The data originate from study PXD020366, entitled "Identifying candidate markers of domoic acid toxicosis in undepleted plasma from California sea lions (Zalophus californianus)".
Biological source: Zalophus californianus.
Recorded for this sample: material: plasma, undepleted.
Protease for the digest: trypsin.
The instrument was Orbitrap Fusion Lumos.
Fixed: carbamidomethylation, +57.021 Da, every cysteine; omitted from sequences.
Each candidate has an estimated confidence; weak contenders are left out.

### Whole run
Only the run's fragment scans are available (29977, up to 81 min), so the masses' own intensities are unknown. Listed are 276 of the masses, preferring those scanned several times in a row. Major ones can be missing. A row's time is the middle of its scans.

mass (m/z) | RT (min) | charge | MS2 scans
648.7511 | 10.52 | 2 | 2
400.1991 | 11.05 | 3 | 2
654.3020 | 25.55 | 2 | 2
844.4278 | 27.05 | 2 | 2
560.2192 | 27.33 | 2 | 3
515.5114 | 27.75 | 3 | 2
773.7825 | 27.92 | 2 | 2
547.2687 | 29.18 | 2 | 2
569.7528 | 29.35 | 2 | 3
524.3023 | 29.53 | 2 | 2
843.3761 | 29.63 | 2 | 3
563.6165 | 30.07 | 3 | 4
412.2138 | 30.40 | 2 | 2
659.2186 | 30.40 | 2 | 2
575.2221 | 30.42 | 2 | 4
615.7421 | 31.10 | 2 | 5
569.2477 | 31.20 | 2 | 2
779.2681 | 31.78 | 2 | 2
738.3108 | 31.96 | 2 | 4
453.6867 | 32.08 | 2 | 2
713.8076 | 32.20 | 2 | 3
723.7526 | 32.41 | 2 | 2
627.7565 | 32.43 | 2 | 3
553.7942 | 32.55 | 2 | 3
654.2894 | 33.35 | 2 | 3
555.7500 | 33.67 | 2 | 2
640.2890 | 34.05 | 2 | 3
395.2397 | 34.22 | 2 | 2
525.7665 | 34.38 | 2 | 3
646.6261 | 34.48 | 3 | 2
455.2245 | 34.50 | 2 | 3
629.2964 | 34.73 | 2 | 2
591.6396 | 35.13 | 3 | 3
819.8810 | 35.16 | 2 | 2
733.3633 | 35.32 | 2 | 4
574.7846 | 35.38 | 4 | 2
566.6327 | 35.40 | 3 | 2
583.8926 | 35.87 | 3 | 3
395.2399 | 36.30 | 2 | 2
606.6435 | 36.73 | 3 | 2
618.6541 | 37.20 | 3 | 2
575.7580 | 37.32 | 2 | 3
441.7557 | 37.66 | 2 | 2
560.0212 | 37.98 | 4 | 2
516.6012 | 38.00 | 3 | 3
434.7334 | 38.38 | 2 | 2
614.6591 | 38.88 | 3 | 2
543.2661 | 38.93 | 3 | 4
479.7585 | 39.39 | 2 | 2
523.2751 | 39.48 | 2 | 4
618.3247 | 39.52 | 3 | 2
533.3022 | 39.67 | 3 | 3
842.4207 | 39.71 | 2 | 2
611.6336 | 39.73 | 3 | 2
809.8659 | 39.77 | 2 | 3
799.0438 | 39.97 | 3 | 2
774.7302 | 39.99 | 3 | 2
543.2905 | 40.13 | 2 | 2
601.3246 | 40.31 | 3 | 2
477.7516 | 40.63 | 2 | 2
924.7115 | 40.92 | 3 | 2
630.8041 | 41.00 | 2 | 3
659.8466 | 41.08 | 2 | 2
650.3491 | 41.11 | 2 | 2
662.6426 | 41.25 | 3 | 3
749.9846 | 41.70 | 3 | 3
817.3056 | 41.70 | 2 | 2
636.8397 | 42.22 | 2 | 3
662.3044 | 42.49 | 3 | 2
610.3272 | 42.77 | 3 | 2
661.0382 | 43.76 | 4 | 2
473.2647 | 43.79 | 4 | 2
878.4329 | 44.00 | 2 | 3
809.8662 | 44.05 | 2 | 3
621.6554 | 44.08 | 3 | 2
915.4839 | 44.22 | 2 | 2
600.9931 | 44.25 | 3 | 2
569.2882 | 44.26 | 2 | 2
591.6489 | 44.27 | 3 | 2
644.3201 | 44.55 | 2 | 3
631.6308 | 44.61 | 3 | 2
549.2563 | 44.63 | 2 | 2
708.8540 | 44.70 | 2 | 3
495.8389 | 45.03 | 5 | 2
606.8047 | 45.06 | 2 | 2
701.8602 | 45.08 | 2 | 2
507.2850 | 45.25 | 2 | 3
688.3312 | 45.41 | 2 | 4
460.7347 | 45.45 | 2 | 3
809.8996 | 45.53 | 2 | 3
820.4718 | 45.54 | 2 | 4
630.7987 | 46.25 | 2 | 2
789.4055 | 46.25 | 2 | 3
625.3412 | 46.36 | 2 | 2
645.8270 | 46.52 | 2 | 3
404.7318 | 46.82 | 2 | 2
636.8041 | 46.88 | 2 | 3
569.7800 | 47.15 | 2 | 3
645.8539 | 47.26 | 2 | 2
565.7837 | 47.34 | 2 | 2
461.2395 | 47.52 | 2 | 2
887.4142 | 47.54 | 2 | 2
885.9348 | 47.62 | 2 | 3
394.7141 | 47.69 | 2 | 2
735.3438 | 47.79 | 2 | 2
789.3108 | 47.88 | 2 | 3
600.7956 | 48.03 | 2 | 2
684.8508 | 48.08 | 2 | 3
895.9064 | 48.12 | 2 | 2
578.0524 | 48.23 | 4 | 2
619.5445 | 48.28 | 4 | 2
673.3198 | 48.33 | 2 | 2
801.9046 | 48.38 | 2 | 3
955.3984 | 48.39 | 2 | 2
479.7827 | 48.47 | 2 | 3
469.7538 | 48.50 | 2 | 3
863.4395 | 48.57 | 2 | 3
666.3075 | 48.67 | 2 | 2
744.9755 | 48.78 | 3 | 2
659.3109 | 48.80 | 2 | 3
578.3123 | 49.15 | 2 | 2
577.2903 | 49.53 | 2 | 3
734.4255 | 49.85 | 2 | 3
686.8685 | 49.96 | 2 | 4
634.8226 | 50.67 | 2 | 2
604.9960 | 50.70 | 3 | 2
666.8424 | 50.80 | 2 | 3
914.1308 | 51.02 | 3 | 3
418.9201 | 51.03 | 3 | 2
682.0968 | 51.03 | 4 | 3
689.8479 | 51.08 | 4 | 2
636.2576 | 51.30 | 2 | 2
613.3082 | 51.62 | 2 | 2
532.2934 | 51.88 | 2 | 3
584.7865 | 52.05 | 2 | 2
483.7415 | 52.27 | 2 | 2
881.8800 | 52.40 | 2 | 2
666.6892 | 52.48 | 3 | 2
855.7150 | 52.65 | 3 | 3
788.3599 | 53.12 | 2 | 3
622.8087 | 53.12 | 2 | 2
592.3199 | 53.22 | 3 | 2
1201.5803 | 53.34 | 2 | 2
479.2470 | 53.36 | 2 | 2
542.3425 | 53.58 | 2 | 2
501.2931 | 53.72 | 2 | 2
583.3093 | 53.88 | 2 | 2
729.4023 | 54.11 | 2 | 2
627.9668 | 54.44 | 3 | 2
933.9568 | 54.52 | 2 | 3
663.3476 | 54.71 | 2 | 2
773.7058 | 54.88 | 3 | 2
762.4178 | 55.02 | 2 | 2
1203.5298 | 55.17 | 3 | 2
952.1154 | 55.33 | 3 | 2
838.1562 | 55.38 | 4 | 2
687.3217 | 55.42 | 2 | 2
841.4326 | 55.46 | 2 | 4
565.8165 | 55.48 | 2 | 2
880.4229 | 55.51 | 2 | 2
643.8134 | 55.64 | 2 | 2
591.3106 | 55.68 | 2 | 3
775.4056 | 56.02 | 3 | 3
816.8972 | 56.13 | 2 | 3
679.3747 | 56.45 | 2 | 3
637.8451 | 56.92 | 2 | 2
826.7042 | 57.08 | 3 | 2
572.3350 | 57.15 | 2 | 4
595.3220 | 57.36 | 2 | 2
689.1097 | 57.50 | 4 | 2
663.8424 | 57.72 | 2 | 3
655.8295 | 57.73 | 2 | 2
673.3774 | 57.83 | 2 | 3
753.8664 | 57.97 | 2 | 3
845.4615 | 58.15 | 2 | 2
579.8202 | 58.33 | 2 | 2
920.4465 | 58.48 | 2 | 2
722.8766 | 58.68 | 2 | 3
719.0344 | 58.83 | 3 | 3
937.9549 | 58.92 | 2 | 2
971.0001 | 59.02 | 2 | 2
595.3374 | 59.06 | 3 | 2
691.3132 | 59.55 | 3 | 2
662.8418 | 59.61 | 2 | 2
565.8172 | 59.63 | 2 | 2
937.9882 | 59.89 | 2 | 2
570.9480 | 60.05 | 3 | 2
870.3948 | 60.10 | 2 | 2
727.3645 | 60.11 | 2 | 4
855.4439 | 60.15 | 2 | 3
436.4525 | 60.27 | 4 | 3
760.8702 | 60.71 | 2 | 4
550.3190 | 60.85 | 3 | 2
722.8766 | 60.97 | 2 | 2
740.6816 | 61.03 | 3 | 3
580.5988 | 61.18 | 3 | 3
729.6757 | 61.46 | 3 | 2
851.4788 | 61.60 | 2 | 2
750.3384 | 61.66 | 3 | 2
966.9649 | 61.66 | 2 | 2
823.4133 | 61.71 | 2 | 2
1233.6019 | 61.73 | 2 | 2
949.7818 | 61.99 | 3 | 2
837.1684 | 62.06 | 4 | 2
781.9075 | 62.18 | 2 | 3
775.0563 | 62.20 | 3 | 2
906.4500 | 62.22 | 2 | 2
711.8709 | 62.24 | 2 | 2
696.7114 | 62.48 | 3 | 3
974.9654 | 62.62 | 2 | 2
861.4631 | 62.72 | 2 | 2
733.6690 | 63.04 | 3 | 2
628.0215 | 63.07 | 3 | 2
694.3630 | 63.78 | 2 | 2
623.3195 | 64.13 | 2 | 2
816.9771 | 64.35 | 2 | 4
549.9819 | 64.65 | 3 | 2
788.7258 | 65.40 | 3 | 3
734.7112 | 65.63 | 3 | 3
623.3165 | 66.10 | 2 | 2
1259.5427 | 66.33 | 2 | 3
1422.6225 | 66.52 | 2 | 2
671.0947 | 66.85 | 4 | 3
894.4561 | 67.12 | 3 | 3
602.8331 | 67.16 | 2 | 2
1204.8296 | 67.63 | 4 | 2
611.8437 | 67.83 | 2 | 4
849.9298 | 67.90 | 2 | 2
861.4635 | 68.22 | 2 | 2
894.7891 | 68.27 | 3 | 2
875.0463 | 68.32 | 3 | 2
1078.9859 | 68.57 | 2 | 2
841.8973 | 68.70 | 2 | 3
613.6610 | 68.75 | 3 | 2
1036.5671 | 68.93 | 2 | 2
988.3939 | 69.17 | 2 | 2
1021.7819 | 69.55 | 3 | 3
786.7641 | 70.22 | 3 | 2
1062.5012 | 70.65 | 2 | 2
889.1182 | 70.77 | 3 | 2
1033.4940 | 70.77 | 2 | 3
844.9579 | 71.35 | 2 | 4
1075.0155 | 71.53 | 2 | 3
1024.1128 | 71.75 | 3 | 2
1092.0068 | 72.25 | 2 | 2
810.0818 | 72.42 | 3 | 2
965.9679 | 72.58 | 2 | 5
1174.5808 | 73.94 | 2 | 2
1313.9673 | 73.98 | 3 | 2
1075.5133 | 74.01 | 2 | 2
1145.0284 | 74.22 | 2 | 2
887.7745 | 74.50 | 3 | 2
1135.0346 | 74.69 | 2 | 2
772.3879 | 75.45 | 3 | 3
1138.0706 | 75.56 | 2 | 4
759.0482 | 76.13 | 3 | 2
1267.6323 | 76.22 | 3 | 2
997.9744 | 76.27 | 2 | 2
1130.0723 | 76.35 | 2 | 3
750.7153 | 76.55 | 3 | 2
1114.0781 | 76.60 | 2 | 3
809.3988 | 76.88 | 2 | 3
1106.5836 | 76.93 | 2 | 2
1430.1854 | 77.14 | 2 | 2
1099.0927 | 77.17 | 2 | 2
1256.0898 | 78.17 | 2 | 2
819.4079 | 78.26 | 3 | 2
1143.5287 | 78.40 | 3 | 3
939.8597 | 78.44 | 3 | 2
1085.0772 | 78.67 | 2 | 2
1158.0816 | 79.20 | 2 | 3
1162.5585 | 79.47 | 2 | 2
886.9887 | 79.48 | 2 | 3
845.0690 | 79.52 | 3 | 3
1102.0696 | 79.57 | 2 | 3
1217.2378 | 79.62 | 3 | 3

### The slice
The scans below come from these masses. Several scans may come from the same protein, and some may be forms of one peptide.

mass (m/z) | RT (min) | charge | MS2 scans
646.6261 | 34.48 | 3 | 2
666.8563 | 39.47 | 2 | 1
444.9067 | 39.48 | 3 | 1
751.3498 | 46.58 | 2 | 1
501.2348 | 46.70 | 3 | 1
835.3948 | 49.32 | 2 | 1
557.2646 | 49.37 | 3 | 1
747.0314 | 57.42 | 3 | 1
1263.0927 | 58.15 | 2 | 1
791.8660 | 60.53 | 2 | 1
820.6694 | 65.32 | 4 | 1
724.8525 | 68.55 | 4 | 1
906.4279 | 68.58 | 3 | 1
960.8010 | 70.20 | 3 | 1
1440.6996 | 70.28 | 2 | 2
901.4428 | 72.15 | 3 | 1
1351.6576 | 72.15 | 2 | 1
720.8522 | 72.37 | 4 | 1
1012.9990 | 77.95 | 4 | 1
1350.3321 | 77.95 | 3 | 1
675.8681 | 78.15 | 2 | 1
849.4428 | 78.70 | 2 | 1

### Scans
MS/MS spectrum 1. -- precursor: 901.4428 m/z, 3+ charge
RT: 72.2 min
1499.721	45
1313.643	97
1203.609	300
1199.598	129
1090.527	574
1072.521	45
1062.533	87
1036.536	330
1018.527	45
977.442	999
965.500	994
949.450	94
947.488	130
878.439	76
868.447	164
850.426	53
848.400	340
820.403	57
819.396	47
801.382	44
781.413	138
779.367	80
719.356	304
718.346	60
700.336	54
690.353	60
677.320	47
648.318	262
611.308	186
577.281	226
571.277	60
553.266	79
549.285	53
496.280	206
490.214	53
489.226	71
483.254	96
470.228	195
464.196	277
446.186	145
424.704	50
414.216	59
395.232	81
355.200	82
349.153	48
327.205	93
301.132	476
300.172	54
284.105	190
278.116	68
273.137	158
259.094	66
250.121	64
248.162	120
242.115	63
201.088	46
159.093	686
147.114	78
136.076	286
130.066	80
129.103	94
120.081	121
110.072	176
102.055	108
Peptide call: HYYIAAEEIIWNYAPSGIDTFTK
Estimated probability: 99%
Next best: none
Matched peaks: E immonium 102.055, H immonium 110.072, F immonium 120.081, y1-H2O 129.103, Y immonium 136.076, y1 147.114, W immonium 159.093, internal AE 201.088, internal PSG 242.115, y2 248.162, internal NY-CO 250.121, internal EE 259.094, a2 273.137, internal NY 278.116, internal IW 300.172, b2 301.132, internal NYA 349.153, internal PSGI 355.200, y3 395.232, internal IWN 414.216, b7²⁺ 424.704, b3-H2O 446.186, b3 464.196, internal PSGID 470.228, y9²⁺ 483.254, b8²⁺ 489.226, y4 496.280, a4 549.285, internal PSGIDT 571.277, b4 577.281, y5 611.308, b5 648.318, b6 719.356, y7 781.413, a7 820.403, b7 848.400, y8 868.447, y9-H2O 947.488, a8 949.450, y9 965.500, b8 977.442, y10-H2O 1018.527, y10 1036.536, a9 1062.533, b9-H2O 1072.521, b9 1090.527, y11 1199.598, b10 1203.609, y12 1313.643, y13 1499.721

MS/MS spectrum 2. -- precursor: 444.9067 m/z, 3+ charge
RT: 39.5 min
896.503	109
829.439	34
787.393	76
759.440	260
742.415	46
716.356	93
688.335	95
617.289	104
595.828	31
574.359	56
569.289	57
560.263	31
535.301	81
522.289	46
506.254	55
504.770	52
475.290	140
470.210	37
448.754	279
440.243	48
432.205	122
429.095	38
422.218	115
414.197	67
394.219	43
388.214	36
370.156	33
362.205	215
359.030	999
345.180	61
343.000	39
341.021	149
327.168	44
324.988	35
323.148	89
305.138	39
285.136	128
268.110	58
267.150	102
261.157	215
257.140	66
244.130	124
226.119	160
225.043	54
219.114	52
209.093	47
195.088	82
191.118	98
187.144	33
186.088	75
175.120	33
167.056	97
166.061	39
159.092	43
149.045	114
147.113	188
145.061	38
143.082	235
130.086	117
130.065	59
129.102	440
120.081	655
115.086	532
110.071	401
Peptide call: AAFFHGQVLTNK
Estimated probability: 99%
Next best: none
Matched peaks: H immonium 110.071, a2 115.086, F immonium 120.081, y1-H2O 129.102, y1-NH3 130.086, b2 143.082, y1 147.113, internal GQ 186.088, internal AF-CO 191.118, internal HG 195.088, internal AF 219.114, y2-NH3 244.130, internal FH-CO 257.140, y2 261.157, internal FH 285.136, internal HGQ 323.148, y3-NH3 345.180, y3 362.205, internal HGQV 422.218, internal FFH 432.205, y8-NH3²⁺ 440.243, y8²⁺ 448.754, y4 475.290, y9²⁺ 522.289, y5 574.359, y10²⁺ 595.828, y7-NH3 742.415, y7 759.440, y8 896.503

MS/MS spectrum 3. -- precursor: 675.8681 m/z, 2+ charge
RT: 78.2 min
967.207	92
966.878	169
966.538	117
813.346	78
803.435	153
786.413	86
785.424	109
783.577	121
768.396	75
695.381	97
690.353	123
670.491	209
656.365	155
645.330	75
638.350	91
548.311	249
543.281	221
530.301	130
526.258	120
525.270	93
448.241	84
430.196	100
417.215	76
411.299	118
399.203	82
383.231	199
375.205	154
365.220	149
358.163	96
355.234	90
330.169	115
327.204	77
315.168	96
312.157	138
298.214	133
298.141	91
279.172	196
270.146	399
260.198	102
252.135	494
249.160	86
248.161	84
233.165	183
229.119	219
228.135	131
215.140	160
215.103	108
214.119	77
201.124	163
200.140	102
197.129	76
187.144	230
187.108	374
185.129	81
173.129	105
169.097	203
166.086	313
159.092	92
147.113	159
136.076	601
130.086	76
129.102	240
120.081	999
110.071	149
Peptide call: IDTVNLFPATLF
Estimated probability: 99%
Next best: none
Matched peaks: F immonium 120.081, y1 166.086, a2 201.124, b2 229.119, internal PAT-H2O 252.135, internal PAT 270.146, y2 279.172, b3-H2O 312.157, internal TVN 315.168, internal VNL 327.204, b3 330.169, internal NLF 375.205, internal PATL 383.231, internal FPAT 417.215, internal DTVN 430.196, b5-H2O 525.270, b5-NH3 526.258, y5-H2O 530.301, b5 543.281, y5 548.311, b6-H2O 638.350, b6 656.365, y6 695.381, b7-H2O 785.424, b7-NH3 786.413, b7 803.435

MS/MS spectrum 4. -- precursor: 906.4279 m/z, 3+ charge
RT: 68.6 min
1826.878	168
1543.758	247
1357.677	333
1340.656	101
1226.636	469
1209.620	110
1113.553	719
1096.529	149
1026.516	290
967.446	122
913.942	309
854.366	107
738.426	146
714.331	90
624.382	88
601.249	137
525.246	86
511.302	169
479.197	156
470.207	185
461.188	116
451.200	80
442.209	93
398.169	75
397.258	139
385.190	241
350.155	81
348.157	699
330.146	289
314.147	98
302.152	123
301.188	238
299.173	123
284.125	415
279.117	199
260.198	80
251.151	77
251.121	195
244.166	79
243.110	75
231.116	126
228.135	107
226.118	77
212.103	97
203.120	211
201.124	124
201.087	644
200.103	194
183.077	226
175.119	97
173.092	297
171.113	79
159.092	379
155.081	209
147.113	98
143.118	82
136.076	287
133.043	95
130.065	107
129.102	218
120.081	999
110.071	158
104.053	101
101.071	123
Peptide call: EAFMVAQNPGEWMLSCQNLNHLK
Estimated probability: 99%
Next best: none
Matched peaks: Q immonium 101.071, M immonium 104.053, H immonium 110.071, F immonium 120.081, y1-H2O 129.102, C(cam) immonium 133.043, internal VA-CO 143.118, y1 147.113, internal PG 155.081, W immonium 159.092, internal VA 171.113, a2 173.092, b2-H2O 183.077, internal AQ 200.103, b2 201.087, internal LS 201.124, internal MV-CO 203.120, internal NP 212.103, internal NL 228.135, internal MV 231.116, internal QN 243.110, internal FM-CO 251.121, internal HL 251.151, y2 260.198, internal FM 279.117, internal PGE 284.125, internal VAQ 299.173, internal AQN 314.147, b3-H2O 330.146, b3 348.157, internal AFM 350.155, y3 397.258, internal NPGE 398.169, a4 451.200, b4-H2O 461.188, internal PGEW 470.207, b4 479.197, y4 511.302, internal PGEWM 601.249, y5 624.382, internal PGEWML 714.331, y6 738.426, y15²⁺ 913.942, y8 1026.516, y9-NH3 1096.529, y9 1113.553, y10-NH3 1209.620, y10 1226.636, y11-NH3 1340.656, y11 1357.677, y12 1543.758, y15 1826.878

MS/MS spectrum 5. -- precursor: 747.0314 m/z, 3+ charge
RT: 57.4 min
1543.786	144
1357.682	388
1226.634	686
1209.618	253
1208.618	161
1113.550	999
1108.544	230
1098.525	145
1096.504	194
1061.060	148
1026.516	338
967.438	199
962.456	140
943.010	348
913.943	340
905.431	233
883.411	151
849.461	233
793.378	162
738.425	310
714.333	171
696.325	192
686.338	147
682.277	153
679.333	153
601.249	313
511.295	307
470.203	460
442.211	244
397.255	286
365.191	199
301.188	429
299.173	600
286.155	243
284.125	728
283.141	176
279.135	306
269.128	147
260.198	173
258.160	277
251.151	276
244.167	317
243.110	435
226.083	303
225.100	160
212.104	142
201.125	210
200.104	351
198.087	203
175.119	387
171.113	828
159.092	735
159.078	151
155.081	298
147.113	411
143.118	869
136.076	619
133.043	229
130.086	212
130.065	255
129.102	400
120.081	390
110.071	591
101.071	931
Against scan 4, this peptide measures about 478.19 Da lighter. Shared peaks include scan 4's y3, y4, y6, y8, y9, y10, y11 and y15²⁺.
Peptide call: VAQNPGEWMLSCQNLNHLK
Estimated probability: 99%
Next best: none
Matched peaks: Q immonium 101.071, H immonium 110.071, y1-H2O 129.102, y1-NH3 130.086, C(cam) immonium 133.043, a2 143.118, y1 147.113, internal PG 155.081, W immonium 159.092, b2 171.113, internal AQ 200.104, internal LS 201.125, internal NP 212.104, internal QN 243.110, internal HL 251.151, y2 260.198, internal PGE 284.125, b3 299.173, internal LNH 365.191, y3 397.255, internal PGEW 470.203, y4 511.295, internal PGEWM 601.249, y11²⁺ 679.333, b7 696.325, internal PGEWML 714.333, y6 738.425, y7-NH3 849.461, y15-NH3²⁺ 905.431, y15²⁺ 913.943, y16-NH3²⁺ 962.456, y8 1026.516, y9-NH3 1096.504, b10-H2O 1108.544, y9 1113.550, y10-H2O 1208.618, y10-NH3 1209.618, y10 1226.634, y11 1357.682

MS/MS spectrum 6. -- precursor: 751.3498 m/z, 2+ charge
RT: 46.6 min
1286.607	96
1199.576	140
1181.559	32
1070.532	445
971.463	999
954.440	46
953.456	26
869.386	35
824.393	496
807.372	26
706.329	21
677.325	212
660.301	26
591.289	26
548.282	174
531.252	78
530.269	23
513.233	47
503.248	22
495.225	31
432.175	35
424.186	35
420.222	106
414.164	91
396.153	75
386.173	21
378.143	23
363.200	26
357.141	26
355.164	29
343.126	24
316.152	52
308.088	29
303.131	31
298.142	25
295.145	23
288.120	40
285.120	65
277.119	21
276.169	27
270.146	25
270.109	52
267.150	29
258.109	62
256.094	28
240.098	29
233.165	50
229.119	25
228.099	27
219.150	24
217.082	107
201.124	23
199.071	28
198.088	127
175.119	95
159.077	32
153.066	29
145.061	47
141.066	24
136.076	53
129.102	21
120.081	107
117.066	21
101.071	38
Peptide call: GSASEVFFEQGSTR
Estimated probability: 99%
Next best: none
Matched peaks: Q immonium 101.071, a2 117.066, F immonium 120.081, internal SA-H2O 141.066, b2 145.061, internal SA 159.077, y1 175.119, b3-H2O 198.088, internal SE-H2O 199.071, internal EV-CO 201.124, internal SE 217.082, internal EV 229.119, internal EQ-H2O 240.098, internal EQ 258.109, internal FF-CO 267.150, internal ASE-H2O 270.109, y2 276.169, internal FE 277.119, b4-H2O 285.120, internal ASE 288.120, internal FF 295.145, internal SEV-H2O 298.142, b4 303.131, internal SEV 316.152, y3 363.200, b5-H2O 414.164, y4 420.222, internal FFE 424.186, b5 432.175, b6-H2O 513.233, y5-H2O 530.269, y5-NH3 531.252, y5 548.282, y10-H2O²⁺ 591.289, b7-H2O 660.301, y6 677.325, b8-H2O 807.372, y7 824.393, y8-H2O 953.456, y8-NH3 954.440, y8 971.463, y9 1070.532, y10-H2O 1181.559, y10 1199.576, y11 1286.607

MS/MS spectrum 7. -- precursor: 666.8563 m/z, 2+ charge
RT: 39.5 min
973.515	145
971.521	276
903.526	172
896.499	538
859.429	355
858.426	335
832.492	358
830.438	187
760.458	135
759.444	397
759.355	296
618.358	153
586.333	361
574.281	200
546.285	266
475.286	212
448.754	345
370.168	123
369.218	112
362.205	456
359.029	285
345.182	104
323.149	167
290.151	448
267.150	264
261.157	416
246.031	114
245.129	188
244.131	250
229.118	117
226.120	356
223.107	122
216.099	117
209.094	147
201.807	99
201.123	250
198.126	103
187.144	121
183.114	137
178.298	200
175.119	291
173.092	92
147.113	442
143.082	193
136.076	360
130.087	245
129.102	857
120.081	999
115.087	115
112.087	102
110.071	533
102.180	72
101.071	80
The same neutral mass as scan 2, in a different charge state and at about the same time. Shared peaks include scan 2's b2, y1, y2, y3, y4, y7, y8 and y8²⁺.
Peptide call: AAFFHGQVLTNK
Estimated probability: 99%
Next best: none
Matched peaks: Q immonium 101.071, H immonium 110.071, a2 115.087, F immonium 120.081, y1-H2O 129.102, y1-NH3 130.087, b2 143.082, y1 147.113, internal TN 216.099, y2-NH3 244.131, y2 261.157, b3 290.151, internal HGQ 323.149, y3-NH3 345.182, y3 362.205, y8²⁺ 448.754, y4 475.286, a5 546.285, b5 574.281, b7 759.355, y7 759.444, a8 830.438, b8 858.426, b8 M+1 859.429, y8 896.499, b9 971.521

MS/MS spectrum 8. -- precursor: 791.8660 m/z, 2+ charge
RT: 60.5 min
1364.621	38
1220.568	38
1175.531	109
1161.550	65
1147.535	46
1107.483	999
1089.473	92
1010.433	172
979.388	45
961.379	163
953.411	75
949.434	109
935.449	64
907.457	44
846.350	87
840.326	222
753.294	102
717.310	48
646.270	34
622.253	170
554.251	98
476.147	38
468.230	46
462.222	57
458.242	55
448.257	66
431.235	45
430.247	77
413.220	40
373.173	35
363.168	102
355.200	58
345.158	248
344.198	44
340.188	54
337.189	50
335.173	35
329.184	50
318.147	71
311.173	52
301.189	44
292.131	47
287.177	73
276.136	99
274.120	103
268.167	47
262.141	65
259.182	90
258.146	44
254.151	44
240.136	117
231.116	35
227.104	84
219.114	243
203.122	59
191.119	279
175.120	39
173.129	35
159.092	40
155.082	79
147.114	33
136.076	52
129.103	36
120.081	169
Peptide call: AFGSLPGLSMCAEDK
Estimated probability: 99%
Next best: none
Matched peaks: F immonium 120.081, y1-H2O 129.103, y1 147.114, internal PG 155.082, a2 191.119, b2 219.114, internal GSL-H2O 240.136, internal GSL 258.146, y2 262.141, internal LPG 268.167, internal FGS-H2O 274.120, b3 276.136, internal FGS 292.131, a4 335.173, b4-H2O 345.158, internal GSLP 355.200, b4 363.168, y3-H2O 373.173, b5-H2O 458.242, y4 462.222, internal CAED 476.147, y10²⁺ 554.251, y5 622.253, internal PGLSMC 646.270, y6 753.294, y7 840.326, y8 953.411, y9 1010.433, y10-H2O 1089.473, y10 1107.483, y11 1220.568, y13 1364.621

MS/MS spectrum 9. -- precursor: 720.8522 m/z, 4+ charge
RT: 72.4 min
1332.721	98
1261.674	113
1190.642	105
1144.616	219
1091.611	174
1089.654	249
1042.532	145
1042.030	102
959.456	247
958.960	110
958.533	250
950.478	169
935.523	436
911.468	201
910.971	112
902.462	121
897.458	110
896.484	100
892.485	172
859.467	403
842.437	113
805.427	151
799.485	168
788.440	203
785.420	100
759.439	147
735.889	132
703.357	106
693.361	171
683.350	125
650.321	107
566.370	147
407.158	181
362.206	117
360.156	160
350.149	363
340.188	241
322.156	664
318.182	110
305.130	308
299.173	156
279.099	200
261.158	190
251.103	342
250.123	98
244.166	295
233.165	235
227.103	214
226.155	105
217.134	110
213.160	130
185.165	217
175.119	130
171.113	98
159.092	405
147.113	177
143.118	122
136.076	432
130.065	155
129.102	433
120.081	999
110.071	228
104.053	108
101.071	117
Against scan 2, this peptide measures about 1547.68 Da heavier. Shared peaks include scan 2's y1, y2, y3, y7 and y8.
Peptide call: WYLFGMGNEVDVHAAFFHGQVLTNK
Estimated probability: 90%
Next best: none
Matched peaks: Q immonium 101.071, M immonium 104.053, H immonium 110.071, F immonium 120.081, y1-H2O 129.102, Y immonium 136.076, y1 147.113, W immonium 159.092, y2 261.158, internal LFG 318.182, a2 322.156, b2 350.149, y3 362.206, y7 759.439, y15²⁺ 842.437, y8 896.484, y19²⁺ 1042.030, y19²⁺ M+1 1042.532, y10 1190.642, y11 1261.674, y12 1332.721

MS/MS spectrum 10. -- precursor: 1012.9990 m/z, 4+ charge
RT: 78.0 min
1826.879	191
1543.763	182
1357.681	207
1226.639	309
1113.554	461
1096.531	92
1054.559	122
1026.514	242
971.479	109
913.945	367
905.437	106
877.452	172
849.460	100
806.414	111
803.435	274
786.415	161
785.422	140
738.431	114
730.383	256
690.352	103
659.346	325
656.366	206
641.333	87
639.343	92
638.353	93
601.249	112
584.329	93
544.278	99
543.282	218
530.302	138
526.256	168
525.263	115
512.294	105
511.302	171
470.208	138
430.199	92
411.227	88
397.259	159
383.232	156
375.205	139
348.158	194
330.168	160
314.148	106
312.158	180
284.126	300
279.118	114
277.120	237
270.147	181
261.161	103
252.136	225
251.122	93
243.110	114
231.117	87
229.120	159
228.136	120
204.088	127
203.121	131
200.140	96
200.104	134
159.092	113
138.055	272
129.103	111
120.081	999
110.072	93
Against scan 4, this peptide measures about 1331.71 Da heavier. Shared peaks include that scan's y6, y8, y9, y10, y11, y12, y15 and y15²⁺.
Peptide call: IDTVNLFPATLFEAFMVAQNPGEWMLSCQNLNHLK
Estimated probability: 90%
Next best: none
Matched peaks: H immonium 110.072, F immonium 120.081, y1-H2O 129.103, W immonium 159.092, internal AQ 200.104, internal NL-CO 200.140, internal MV-CO 203.121, internal NL 228.136, b2 229.120, internal MV 231.117, internal QN 243.110, internal FM-CO 251.122, internal PAT-H2O 252.136, internal LF 261.161, internal PAT 270.147, internal FE 277.120, internal FM 279.118, internal PGE 284.126, b3-H2O 312.158, internal AQN 314.148, b3 330.168, internal FEA 348.158, internal NLF 375.205, internal PATL 383.232, y3 397.259, b4-H2O 411.227, internal DTVN 430.199, internal PGEW 470.208, y4 511.302, b5-NH3 526.256, internal PATLF 530.302, b5 543.282, internal PGEWM 601.249, b6-H2O 638.353, b6-NH3 639.343, b6 656.366, internal PATLFE 659.346, y6 738.431, b7-H2O 785.422, b7-NH3 786.415, b7 803.435, y7-NH3 849.460, y15-NH3²⁺ 905.437, y15²⁺ 913.945, y8 1026.514, b10-H2O 1054.559, y9-NH3 1096.531, y9 1113.554, y10 1226.639, y11 1357.681, y12 1543.763, y15 1826.879

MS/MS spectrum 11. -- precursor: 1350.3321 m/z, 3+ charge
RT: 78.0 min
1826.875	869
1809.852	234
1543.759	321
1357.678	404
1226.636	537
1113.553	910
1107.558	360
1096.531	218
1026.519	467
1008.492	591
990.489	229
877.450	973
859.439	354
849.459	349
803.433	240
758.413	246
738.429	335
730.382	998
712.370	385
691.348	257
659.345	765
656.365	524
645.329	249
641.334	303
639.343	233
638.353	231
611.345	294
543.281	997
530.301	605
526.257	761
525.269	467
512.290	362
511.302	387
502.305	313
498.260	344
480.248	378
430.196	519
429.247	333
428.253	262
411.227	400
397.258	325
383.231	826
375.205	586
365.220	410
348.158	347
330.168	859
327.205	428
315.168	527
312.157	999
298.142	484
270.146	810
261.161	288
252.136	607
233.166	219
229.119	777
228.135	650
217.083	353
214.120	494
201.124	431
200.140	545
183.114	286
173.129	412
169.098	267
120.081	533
Same neutral mass as scan 10, at another charge and at about the same time. Shared peaks include that scan's y4, y6, y8, y9, y10, y11, y12 and y15.
Peptide call: IDTVNLFPATLFEAFMVAQNPGEWMLSCQNLNHLK
Estimated probability: 90%
Next best: none
Matched peaks: F immonium 120.081, internal PA 169.098, internal NL-CO 200.140, a2 201.124, internal VN 214.120, internal DT 217.083, internal NL 228.135, b2 229.119, internal LF-CO 233.166, internal PAT-H2O 252.136, internal LF 261.161, internal PAT 270.146, b3-H2O 312.157, internal TVN 315.168, internal VNL 327.205, b3 330.168, internal FEA 348.158, internal NLF 375.205, internal PATL 383.231, y3 397.258, b4-H2O 411.227, internal TVNL 428.253, internal DTVN 430.196, y4 511.302, b5-H2O 525.269, b5-NH3 526.257, internal PATLF 530.301, b5 543.281, b6-H2O 638.353, b6-NH3 639.343, b6 656.365, internal PATLFE 659.345, y6 738.429, b7 803.433, y7-NH3 849.459, y8 1026.519, y9-NH3 1096.531, y9 1113.553, y10 1226.636, y11 1357.678, y12 1543.759, y15-NH3 1809.852, y15 1826.875

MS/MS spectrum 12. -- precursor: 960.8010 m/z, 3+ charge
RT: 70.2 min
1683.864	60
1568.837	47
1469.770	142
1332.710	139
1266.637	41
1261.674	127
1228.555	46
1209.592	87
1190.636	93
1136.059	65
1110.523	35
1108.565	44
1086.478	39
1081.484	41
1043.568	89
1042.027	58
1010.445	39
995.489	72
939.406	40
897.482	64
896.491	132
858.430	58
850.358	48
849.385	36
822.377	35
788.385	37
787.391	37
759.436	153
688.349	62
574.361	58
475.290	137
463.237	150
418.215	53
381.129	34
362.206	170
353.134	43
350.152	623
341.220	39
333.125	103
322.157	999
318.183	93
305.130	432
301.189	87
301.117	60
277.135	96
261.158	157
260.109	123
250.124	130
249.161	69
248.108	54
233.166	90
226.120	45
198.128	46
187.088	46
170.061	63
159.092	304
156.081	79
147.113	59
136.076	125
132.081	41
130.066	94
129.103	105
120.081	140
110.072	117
Same neutral mass as scan 9, in a different charge state, but 2 min earlier. The peaks in common include scan 9's y2, y3, y7, y8, y10, y11, y12 and y19²⁺.
Peptide call: WYLFGMGNEVDVHAAFFHGQVLTNK
Estimated probability: 99%
Next best: none
Matched peaks: H immonium 110.072, F immonium 120.081, y1-H2O 129.103, Y immonium 136.076, y1 147.113, W immonium 159.092, y2 261.158, internal GNE 301.117, internal LFG 318.183, a2 322.157, internal QVL 341.220, b2 350.152, y3 362.206, b3 463.237, y4 475.290, y5 574.361, y7 759.436, y8 896.491, y19²⁺ 1042.027, y9 1043.568, b19-NH3²⁺ 1081.484, y21²⁺ 1136.059, y10 1190.636, y22²⁺ 1209.592, y11 1261.674, y12 1332.710, y13 1469.770, y14 1568.837, y15 1683.864

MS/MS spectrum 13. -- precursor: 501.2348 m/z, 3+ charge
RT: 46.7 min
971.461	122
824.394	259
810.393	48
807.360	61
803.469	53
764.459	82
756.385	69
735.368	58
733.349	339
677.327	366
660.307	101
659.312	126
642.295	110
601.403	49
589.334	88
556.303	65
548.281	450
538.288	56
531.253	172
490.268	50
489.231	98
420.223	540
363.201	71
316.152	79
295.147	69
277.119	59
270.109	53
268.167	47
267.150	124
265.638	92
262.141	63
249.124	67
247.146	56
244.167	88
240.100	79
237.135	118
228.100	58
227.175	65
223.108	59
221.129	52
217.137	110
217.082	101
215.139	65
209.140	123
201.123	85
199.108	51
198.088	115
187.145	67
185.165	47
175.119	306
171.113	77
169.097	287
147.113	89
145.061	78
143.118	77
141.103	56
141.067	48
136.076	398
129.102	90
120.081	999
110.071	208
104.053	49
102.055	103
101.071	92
Same neutral mass as scan 6, at another charge and at about the same time. The peaks in common include scan 6's b2, y1, y3, y4, y5, y6, y7 and y8.
Peptide call: GSASEVFFEQGSTR
Estimated probability: 99%
Next best: none
Matched peaks: Q immonium 101.071, E immonium 102.055, F immonium 120.081, b2 145.061, y1 175.119, b3-H2O 198.088, internal SE 217.082, internal VF 247.146, internal FE-CO 249.124, y5-H2O²⁺ 265.638, internal FF-CO 267.150, internal FE 277.119, internal FF 295.147, internal SEV 316.152, y3 363.201, y4 420.223, y5-NH3 531.253, y5 548.281, y6-H2O 659.312, b7-H2O 660.307, y6 677.327, y7 824.394, y8 971.461

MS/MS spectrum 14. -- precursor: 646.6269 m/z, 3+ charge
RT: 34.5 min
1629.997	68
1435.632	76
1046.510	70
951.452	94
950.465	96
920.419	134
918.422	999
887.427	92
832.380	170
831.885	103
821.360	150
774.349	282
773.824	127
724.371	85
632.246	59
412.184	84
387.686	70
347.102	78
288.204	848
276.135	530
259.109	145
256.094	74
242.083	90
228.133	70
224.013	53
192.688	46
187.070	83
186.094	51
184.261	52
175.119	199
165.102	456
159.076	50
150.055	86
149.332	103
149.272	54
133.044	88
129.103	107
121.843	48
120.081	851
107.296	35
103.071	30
Peptide call: FQVQDCNKPSSEDDIR
Estimated probability: 90%
Next best: none
Matched peaks: F immonium 120.081, C(cam) immonium 133.044, y1 175.119, internal QV 228.133, b2-NH3 259.109, b2 276.135, y2 288.204, y13-NH3²⁺ 773.824, y7 821.360, y14²⁺ 831.885, y14²⁺ M+1 832.380, y8 918.422, y9 1046.510, y12 1435.632

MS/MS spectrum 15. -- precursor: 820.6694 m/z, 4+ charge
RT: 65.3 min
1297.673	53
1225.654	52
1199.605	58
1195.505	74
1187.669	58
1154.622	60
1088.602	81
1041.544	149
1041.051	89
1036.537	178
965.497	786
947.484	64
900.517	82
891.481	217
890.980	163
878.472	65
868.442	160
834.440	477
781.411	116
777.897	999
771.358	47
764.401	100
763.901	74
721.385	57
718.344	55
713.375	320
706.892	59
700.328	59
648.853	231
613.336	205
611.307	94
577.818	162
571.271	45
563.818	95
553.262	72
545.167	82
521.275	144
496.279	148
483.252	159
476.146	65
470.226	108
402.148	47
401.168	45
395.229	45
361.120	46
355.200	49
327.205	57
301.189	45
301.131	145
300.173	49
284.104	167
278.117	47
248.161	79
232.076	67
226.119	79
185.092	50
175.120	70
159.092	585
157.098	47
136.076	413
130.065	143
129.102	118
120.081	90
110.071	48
Against scan 1, the neutral mass is about 577.34 Da heavier. The peaks in common include that scan's y4, y5, y7, y8, y9, y9²⁺, y10 and y11. Moved by the same mass, divided by the ion's charge: scan 1's b2 to 878.472 (b7 here), b3 to 1041.544 (b8 here), b4 to 1154.622 (b9 here), b5 to 1225.654 (b10 here), b7²⁺ to 713.375 (b12²⁺ here).
Peptide call: GKHVRHYYIAAEEIIWNYAPSGIDTFTK
Estimated probability: 99%
Next best: none
Matched peaks: H immonium 110.071, F immonium 120.081, y1-H2O 129.102, Y immonium 136.076, internal PS-CO 157.098, W immonium 159.092, internal PS 185.092, y2 248.161, internal IW 300.173, internal HY 301.131, internal PSGI 355.200, y3 395.229, internal AAEE 401.168, internal PSGID 470.226, y9²⁺ 483.252, y4 496.279, b8²⁺ 521.275, internal PSGIDT 571.271, b9²⁺ 577.818, y5 611.307, b10²⁺ 613.336, b11²⁺ 648.853, b12²⁺ 713.375, b13²⁺ 777.897, y7 781.411, b14²⁺ 834.440, y8 868.442, b7 878.472, b15²⁺ 890.980, b15²⁺ M+1 891.481, y9-H2O 947.484, y9 965.497, y10 1036.537, b17²⁺ 1041.051, b8 1041.544, b9 1154.622, y11 1199.605, b10 1225.654

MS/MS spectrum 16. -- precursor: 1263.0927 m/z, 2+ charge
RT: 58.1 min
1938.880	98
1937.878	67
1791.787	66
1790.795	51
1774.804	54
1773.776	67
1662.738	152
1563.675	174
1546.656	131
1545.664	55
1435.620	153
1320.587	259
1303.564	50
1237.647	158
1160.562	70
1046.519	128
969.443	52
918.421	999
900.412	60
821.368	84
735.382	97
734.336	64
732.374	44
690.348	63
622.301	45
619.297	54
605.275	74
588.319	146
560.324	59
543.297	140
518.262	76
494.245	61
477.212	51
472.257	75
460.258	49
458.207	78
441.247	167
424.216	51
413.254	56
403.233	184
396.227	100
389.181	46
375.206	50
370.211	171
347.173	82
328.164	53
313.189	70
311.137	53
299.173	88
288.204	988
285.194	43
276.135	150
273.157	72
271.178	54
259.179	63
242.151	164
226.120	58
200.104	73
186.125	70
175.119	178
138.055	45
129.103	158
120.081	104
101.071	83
Relative to scan 14, the neutral mass is about 587.31 Da heavier. Shared peaks include that scan's y1, y2, y7, y8, y9 and y12.
Peptide call: AGLQAFFQVQDCNKPSSEDDIR
Estimated probability: 99%
Next best: none
Matched peaks: a2 101.071, F immonium 120.081, y1 175.119, internal QA 200.104, b3 242.151, y2-NH3 271.178, internal FQ 276.135, y2 288.204, internal GLQ 299.173, internal LQA 313.189, internal QAF 347.173, b4 370.211, internal FQV 375.206, y3 403.233, a5 413.254, b5 441.247, internal LQAF 460.258, internal QAFF 494.245, y4 518.262, a6 560.324, b6 588.319, y6 734.336, b7 735.382, y7 821.368, y8-H2O 900.412, y8 918.421, y16²⁺ 969.443, y9 1046.519, y10 1160.562, y11-NH3 1303.564, y11 1320.587, y12 1435.620, y13-H2O 1545.664, y13-NH3 1546.656, y13 1563.675, y14 1662.738, y15-NH3 1773.776, y15 1790.795, y15 M+1 1791.787, y16 1937.878, y16 M+1 1938.880

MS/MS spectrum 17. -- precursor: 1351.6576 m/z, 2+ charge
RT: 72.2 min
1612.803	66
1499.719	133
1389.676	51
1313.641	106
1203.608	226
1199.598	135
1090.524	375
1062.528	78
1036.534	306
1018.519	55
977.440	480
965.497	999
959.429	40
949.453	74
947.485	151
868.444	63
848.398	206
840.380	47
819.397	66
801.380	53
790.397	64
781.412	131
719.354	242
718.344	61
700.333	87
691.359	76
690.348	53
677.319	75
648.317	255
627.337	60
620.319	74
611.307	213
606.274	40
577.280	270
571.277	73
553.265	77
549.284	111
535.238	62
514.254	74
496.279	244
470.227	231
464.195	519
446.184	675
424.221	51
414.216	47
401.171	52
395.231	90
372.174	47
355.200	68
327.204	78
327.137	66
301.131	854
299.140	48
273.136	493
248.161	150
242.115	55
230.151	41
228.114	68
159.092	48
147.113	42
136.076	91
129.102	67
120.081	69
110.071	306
The same neutral mass as scan 1, at another charge and at about the same time. Shared peaks include that scan's y5, y7, y8, y9, y10, y11, y12 and y13.
Peptide call: HYYIAAEEIIWNYAPSGIDTFTK
Estimated probability: 99%
Next best: none
Matched peaks: H immonium 110.071, F immonium 120.081, y1-H2O 129.102, Y immonium 136.076, y1 147.113, W immonium 159.092, y2-H2O 230.151, internal PSG 242.115, y2 248.161, a2 273.136, internal YY-CO 299.140, b2 301.131, internal YY 327.137, internal PSGI 355.200, y3 395.231, internal AAEE 401.171, internal IWN 414.216, b3-H2O 446.184, b3 464.195, internal PSGID 470.227, y4 496.279, a4 549.284, internal PSGIDT 571.277, b4 577.280, y5 611.307, a5 620.319, b5 648.317, a6 691.359, b6 719.354, y7 781.412, b7 848.398, y8 868.444, y9-H2O 947.485, b8-H2O 959.429, y9 965.497, b8 977.440, y10-H2O 1018.519, y10 1036.534, a9 1062.528, b9 1090.524, y11 1199.598, b10 1203.608, y12 1313.641, y13 1499.719, y14 1612.803

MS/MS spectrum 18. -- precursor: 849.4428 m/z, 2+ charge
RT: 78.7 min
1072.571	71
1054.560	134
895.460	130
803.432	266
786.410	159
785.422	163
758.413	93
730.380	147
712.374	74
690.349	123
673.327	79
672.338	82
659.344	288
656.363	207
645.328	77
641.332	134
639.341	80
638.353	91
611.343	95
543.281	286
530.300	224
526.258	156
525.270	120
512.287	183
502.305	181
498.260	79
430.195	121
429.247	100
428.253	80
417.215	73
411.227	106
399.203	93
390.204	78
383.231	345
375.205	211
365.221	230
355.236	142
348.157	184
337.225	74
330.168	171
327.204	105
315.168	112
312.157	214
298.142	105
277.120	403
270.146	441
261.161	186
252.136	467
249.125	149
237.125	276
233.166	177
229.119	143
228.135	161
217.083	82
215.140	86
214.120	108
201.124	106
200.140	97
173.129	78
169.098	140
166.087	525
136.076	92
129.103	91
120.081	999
Against scan 3, the neutral mass is about 347.15 Da heavier. The peaks in common include scan 3's b2, b3, b5, b6, b7 and y1. Shifted by that mass: scan 3's y5 to 895.460 (y8 here).
Peptide call: IDTVNLFPATLFEAF
Estimated probability: 99%
Next best: none
Matched peaks: F immonium 120.081, y1 166.087, internal PA 169.098, internal NL-CO 200.140, a2 201.124, internal VN 214.120, internal TL 215.140, internal DT 217.083, internal NL 228.135, b2 229.119, internal LF-CO 233.166, y2 237.125, internal FE-CO 249.125, internal PAT-H2O 252.136, internal LF 261.161, internal PAT 270.146, internal FE 277.120, b3-H2O 312.157, internal TVN 315.168, internal VNL 327.204, b3 330.168, y3-H2O 348.157, internal NLF 375.205, internal PATL 383.231, internal LFE 390.204, b4-H2O 411.227, internal FPAT 417.215, internal TVNL 428.253, internal DTVN 430.195, b5-H2O 525.270, b5-NH3 526.258, internal PATLF 530.300, b5 543.281, b6-H2O 638.353, b6-NH3 639.341, b6 656.363, internal PATLFE 659.344, b7-H2O 785.422, b7-NH3 786.410, b7 803.432, y8 895.460, b10-H2O 1054.560, b10 1072.571

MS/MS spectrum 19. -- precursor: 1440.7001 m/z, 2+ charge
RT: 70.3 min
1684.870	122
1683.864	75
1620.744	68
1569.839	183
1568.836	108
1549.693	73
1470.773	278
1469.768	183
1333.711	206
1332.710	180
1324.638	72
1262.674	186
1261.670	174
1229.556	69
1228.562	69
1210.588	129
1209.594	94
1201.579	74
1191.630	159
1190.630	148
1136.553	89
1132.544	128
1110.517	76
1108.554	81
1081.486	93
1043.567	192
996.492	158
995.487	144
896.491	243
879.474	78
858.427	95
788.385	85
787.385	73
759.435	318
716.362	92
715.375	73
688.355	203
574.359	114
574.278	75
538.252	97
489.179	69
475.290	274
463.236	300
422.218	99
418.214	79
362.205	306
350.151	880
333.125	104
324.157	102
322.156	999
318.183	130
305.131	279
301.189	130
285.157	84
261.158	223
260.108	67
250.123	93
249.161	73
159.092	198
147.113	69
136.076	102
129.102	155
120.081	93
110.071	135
Same neutral mass as scan 12, in a different charge state and at about the same time. The peaks in common include scan 12's y9, y10, y11, y12, y13, y14, y15 and y22²⁺.
Peptide call: WYLFGMGNEVDVHAAFFHGQVLTNK
Estimated probability: 99%
Next best: none
Matched peaks: H immonium 110.071, F immonium 120.081, y1-H2O 129.102, Y immonium 136.076, y1 147.113, W immonium 159.092, y2 261.158, internal GQV 285.157, internal LFG 318.183, a2 322.156, b2 350.151, y3 362.205, internal HGQV 422.218, b3 463.236, y4 475.290, y5 574.359, y7 759.435, y8-NH3 879.474, y8 896.491, y9 1043.567, b19-NH3²⁺ 1081.486, y10 1190.630, y10 M+1 1191.630, y22²⁺ 1209.594, y11 1261.670, y11 M+1 1262.674, y12 1332.710, y12 M+1 1333.711, y13 1469.768, y13 M+1 1470.773, y14 1568.836, y14 M+1 1569.839, y15 1683.864, y15 M+1 1684.870

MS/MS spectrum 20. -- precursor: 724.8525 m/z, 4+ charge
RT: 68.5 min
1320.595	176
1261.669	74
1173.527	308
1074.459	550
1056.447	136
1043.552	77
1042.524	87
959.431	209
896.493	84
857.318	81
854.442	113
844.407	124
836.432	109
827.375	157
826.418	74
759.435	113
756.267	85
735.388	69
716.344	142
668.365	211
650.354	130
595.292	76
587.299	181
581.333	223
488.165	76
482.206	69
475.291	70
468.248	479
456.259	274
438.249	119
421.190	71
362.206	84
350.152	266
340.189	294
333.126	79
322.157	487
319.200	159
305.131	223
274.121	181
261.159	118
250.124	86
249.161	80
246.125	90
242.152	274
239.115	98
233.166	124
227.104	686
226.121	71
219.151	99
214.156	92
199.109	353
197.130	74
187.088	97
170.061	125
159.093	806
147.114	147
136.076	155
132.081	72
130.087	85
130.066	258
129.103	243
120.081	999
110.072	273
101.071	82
Compared with scan 19, the neutral mass is about 16.00 Da heavier. The peaks in common include scan 19's y1, y2, y3, y4, y7, y8, y9 and y11.
Peptide call: WYLFGM[Oxidation]GNEVDVHAAFFHGQVLTNK
Estimated probability: 90%
Next best: none
Matched peaks: Q immonium 101.071, H immonium 110.072, F immonium 120.081, y1-H2O 129.103, y1-NH3 130.087, Y immonium 136.076, y1 147.114, W immonium 159.093, y2 261.159, a2 322.157, b2 350.152, y3 362.206, y4 475.291, y10-NH3²⁺ 587.299, y13²⁺ 735.388, y7 759.435, y8 896.493, y9 1043.552, y11 1261.669

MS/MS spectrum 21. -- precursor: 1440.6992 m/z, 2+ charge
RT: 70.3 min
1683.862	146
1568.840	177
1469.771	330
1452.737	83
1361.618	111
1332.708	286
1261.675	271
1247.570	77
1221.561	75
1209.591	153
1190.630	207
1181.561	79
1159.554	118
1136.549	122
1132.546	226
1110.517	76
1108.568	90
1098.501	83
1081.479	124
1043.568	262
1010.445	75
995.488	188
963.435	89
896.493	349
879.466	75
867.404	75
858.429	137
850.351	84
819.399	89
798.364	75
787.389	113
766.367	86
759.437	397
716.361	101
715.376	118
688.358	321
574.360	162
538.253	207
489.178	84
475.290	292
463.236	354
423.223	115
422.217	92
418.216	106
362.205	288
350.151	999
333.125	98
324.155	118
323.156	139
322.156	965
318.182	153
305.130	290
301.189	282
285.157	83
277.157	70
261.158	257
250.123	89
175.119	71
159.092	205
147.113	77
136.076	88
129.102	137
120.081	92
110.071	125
The same precursor as scan 19 and at about the same time. Shared peaks include scan 19's y9, y10, y11, y12, y13, y14, y15 and y22²⁺.
Peptide call: WYLFGMGNEVDVHAAFFHGQVLTNK
Estimated probability: 99%
Next best: none
Matched peaks: H immonium 110.071, F immonium 120.081, y1-H2O 129.102, Y immonium 136.076, y1 147.113, W immonium 159.092, y2 261.158, internal YL 277.157, internal GQV 285.157, internal LFG 318.182, a2 322.156, b2 350.151, y3 362.205, internal HGQV 422.217, b3 463.236, y4 475.290, y5 574.360, y7 759.437, b6 798.364, y8-NH3 879.466, y8 896.493, y9 1043.568, b19-NH3²⁺ 1081.479, y10 1190.630, y22²⁺ 1209.591, y11 1261.675, y12 1332.708, y13-NH3 1452.737, y13 1469.771, y14 1568.840, y15 1683.862

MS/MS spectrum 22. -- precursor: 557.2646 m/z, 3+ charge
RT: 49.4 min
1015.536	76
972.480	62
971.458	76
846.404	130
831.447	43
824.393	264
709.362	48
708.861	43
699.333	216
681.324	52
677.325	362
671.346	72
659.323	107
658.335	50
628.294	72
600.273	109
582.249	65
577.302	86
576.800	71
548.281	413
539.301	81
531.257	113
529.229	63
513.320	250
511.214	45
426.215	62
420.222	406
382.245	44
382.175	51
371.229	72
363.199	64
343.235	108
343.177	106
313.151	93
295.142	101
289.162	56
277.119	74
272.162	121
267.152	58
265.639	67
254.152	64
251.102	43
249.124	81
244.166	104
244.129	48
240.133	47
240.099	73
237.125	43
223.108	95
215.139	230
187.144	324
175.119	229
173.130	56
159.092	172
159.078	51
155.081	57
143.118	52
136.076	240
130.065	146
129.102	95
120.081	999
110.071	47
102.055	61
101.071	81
Compared with scan 6, the neutral mass is about 168.09 Da heavier. Shared peaks include that scan's y1, y3, y4, y5, y6, y7 and y8. Shifted by that mass: scan 6's b2 to 313.151 (b4 here).
Peptide call: APGSASEVFFEQGSTR
Estimated probability: 99%
Next best: none
Matched peaks: Q immonium 101.071, E immonium 102.055, F immonium 120.081, internal PG 155.081, internal SA 159.078, y1 175.119, internal FE-CO 249.124, y5-H2O²⁺ 265.639, internal FE 277.119, b4-H2O 295.142, b4 313.151, y3 363.199, y4 420.222, internal PGSASE 529.229, y5-NH3 531.257, y5 548.281, b7-H2O 582.249, y6 677.325, b8-H2O 681.324, b8 699.333, y7 824.393, b9 846.404, y8 971.458

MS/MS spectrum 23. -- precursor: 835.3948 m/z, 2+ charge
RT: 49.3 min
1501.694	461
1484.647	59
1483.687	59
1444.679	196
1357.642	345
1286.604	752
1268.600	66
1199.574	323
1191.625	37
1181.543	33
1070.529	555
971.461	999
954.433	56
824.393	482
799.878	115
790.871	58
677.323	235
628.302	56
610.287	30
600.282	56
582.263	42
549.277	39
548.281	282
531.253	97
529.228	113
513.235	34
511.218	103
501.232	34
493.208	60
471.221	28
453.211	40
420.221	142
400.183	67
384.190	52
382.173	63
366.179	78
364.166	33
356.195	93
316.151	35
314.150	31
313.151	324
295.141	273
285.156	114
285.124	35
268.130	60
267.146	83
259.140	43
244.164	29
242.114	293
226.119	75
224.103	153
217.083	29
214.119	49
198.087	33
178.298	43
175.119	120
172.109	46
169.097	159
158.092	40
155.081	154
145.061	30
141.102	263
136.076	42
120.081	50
Same neutral mass as scan 22, in a different charge state and at about the same time. Recurring here: scan 22's b4, y1, y4, y5, y6, y7 and y8.
Peptide call: APGSASEVFFEQGSTR
Estimated probability: 99%
Next best: none
Matched peaks: F immonium 120.081, a2 141.102, internal GS 145.061, internal PG 155.081, y1-NH3 158.092, b2 169.097, y1 175.119, internal SE 217.083, internal PGS-H2O 224.103, b3 226.119, internal PGS 242.114, y2-NH3 259.140, a4 285.156, b4-H2O 295.141, b4 313.151, internal SEV 316.151, a5 356.195, b5-H2O 366.179, b5 384.190, internal PGSAS 400.183, y4 420.221, b6-H2O 453.211, b6 471.221, internal PGSASE 529.228, y5-NH3 531.253, y5 548.281, y6 677.323, y15-H2O²⁺ 790.871, y15²⁺ 799.878, y7 824.393, y8-NH3 954.433, y8 971.461, y9 1070.529, y10 1199.574, y11-H2O 1268.600, y11 1286.604, y12 1357.642, y13 1444.679, y14-H2O 1483.687, y14 1501.694

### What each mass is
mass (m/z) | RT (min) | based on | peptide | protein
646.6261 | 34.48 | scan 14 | FQVQDCNKPSSEDDIR | Ceruloplasmin (A0A6J2CG19)
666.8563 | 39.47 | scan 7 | AAFFHGQVLTNK | Ceruloplasmin (A0A6J2CG19)
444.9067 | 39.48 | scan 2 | AAFFHGQVLTNK | Ceruloplasmin (A0A6J2CG19)
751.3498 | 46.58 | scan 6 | GSASEVFFEQGSTR | Ceruloplasmin (A0A6J2CG19)
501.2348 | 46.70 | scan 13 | GSASEVFFEQGSTR | Ceruloplasmin (A0A6J2CG19)
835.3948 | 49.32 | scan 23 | APGSASEVFFEQGSTR | Ceruloplasmin (A0A6J2CG19)
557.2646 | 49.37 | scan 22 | APGSASEVFFEQGSTR | Ceruloplasmin (A0A6J2CG19)
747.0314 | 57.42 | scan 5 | VAQNPGEWMLSCQNLNHLK | Ceruloplasmin (A0A6J2CG19)
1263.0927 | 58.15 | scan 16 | AGLQAFFQVQDCNKPSSEDDIR | Ceruloplasmin (A0A6J2CG19)
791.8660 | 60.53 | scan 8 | AFGSLPGLSMCAEDK | Ceruloplasmin (A0A6J2CG19)
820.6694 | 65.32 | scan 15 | GKHVRHYYIAAEEIIWNYAPSGIDTFTK | Ceruloplasmin (A0A6J2CG19)
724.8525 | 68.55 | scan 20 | WYLFGM[Oxidation]GNEVDVHAAFFHGQVLTNK | Ceruloplasmin (A0A6J2CG19)
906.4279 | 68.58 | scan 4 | EAFMVAQNPGEWMLSCQNLNHLK | Ceruloplasmin (A0A6J2CG19)
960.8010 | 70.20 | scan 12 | WYLFGMGNEVDVHAAFFHGQVLTNK | Ceruloplasmin (A0A6J2CG19)
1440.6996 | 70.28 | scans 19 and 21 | WYLFGMGNEVDVHAAFFHGQVLTNK | Ceruloplasmin (A0A6J2CG19)
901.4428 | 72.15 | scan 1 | HYYIAAEEIIWNYAPSGIDTFTK | Ceruloplasmin (A0A6J2CG19)
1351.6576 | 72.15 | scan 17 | HYYIAAEEIIWNYAPSGIDTFTK | Ceruloplasmin (A0A6J2CG19)
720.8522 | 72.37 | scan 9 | WYLFGMGNEVDVHAAFFHGQVLTNK | Ceruloplasmin (A0A6J2CG19)
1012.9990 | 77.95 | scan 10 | IDTVNLFPATLFEAFMVAQNPGEWMLSCQNLNHLK | Ceruloplasmin (A0A6J2CG19)
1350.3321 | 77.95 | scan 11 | IDTVNLFPATLFEAFMVAQNPGEWMLSCQNLNHLK | Ceruloplasmin (A0A6J2CG19)
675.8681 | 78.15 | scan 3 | IDTVNLFPATLF | Ceruloplasmin (A0A6J2CG19)
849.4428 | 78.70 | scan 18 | IDTVNLFPATLFEAF | Ceruloplasmin (A0A6J2CG19)

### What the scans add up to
- Scans 1, 2, 3, 4, 5, 6, 7, 8, 9, 10, 11, 12, 13, 14, 15, 16, 17, 18, 19, 20, 21, 22 and 23: 14 peptides of Ceruloplasmin (LOC113918504, A0A6J2CG19). These scans cover residues 265-279, 282-306, 310-394 and 399-414 of its 1065 residues.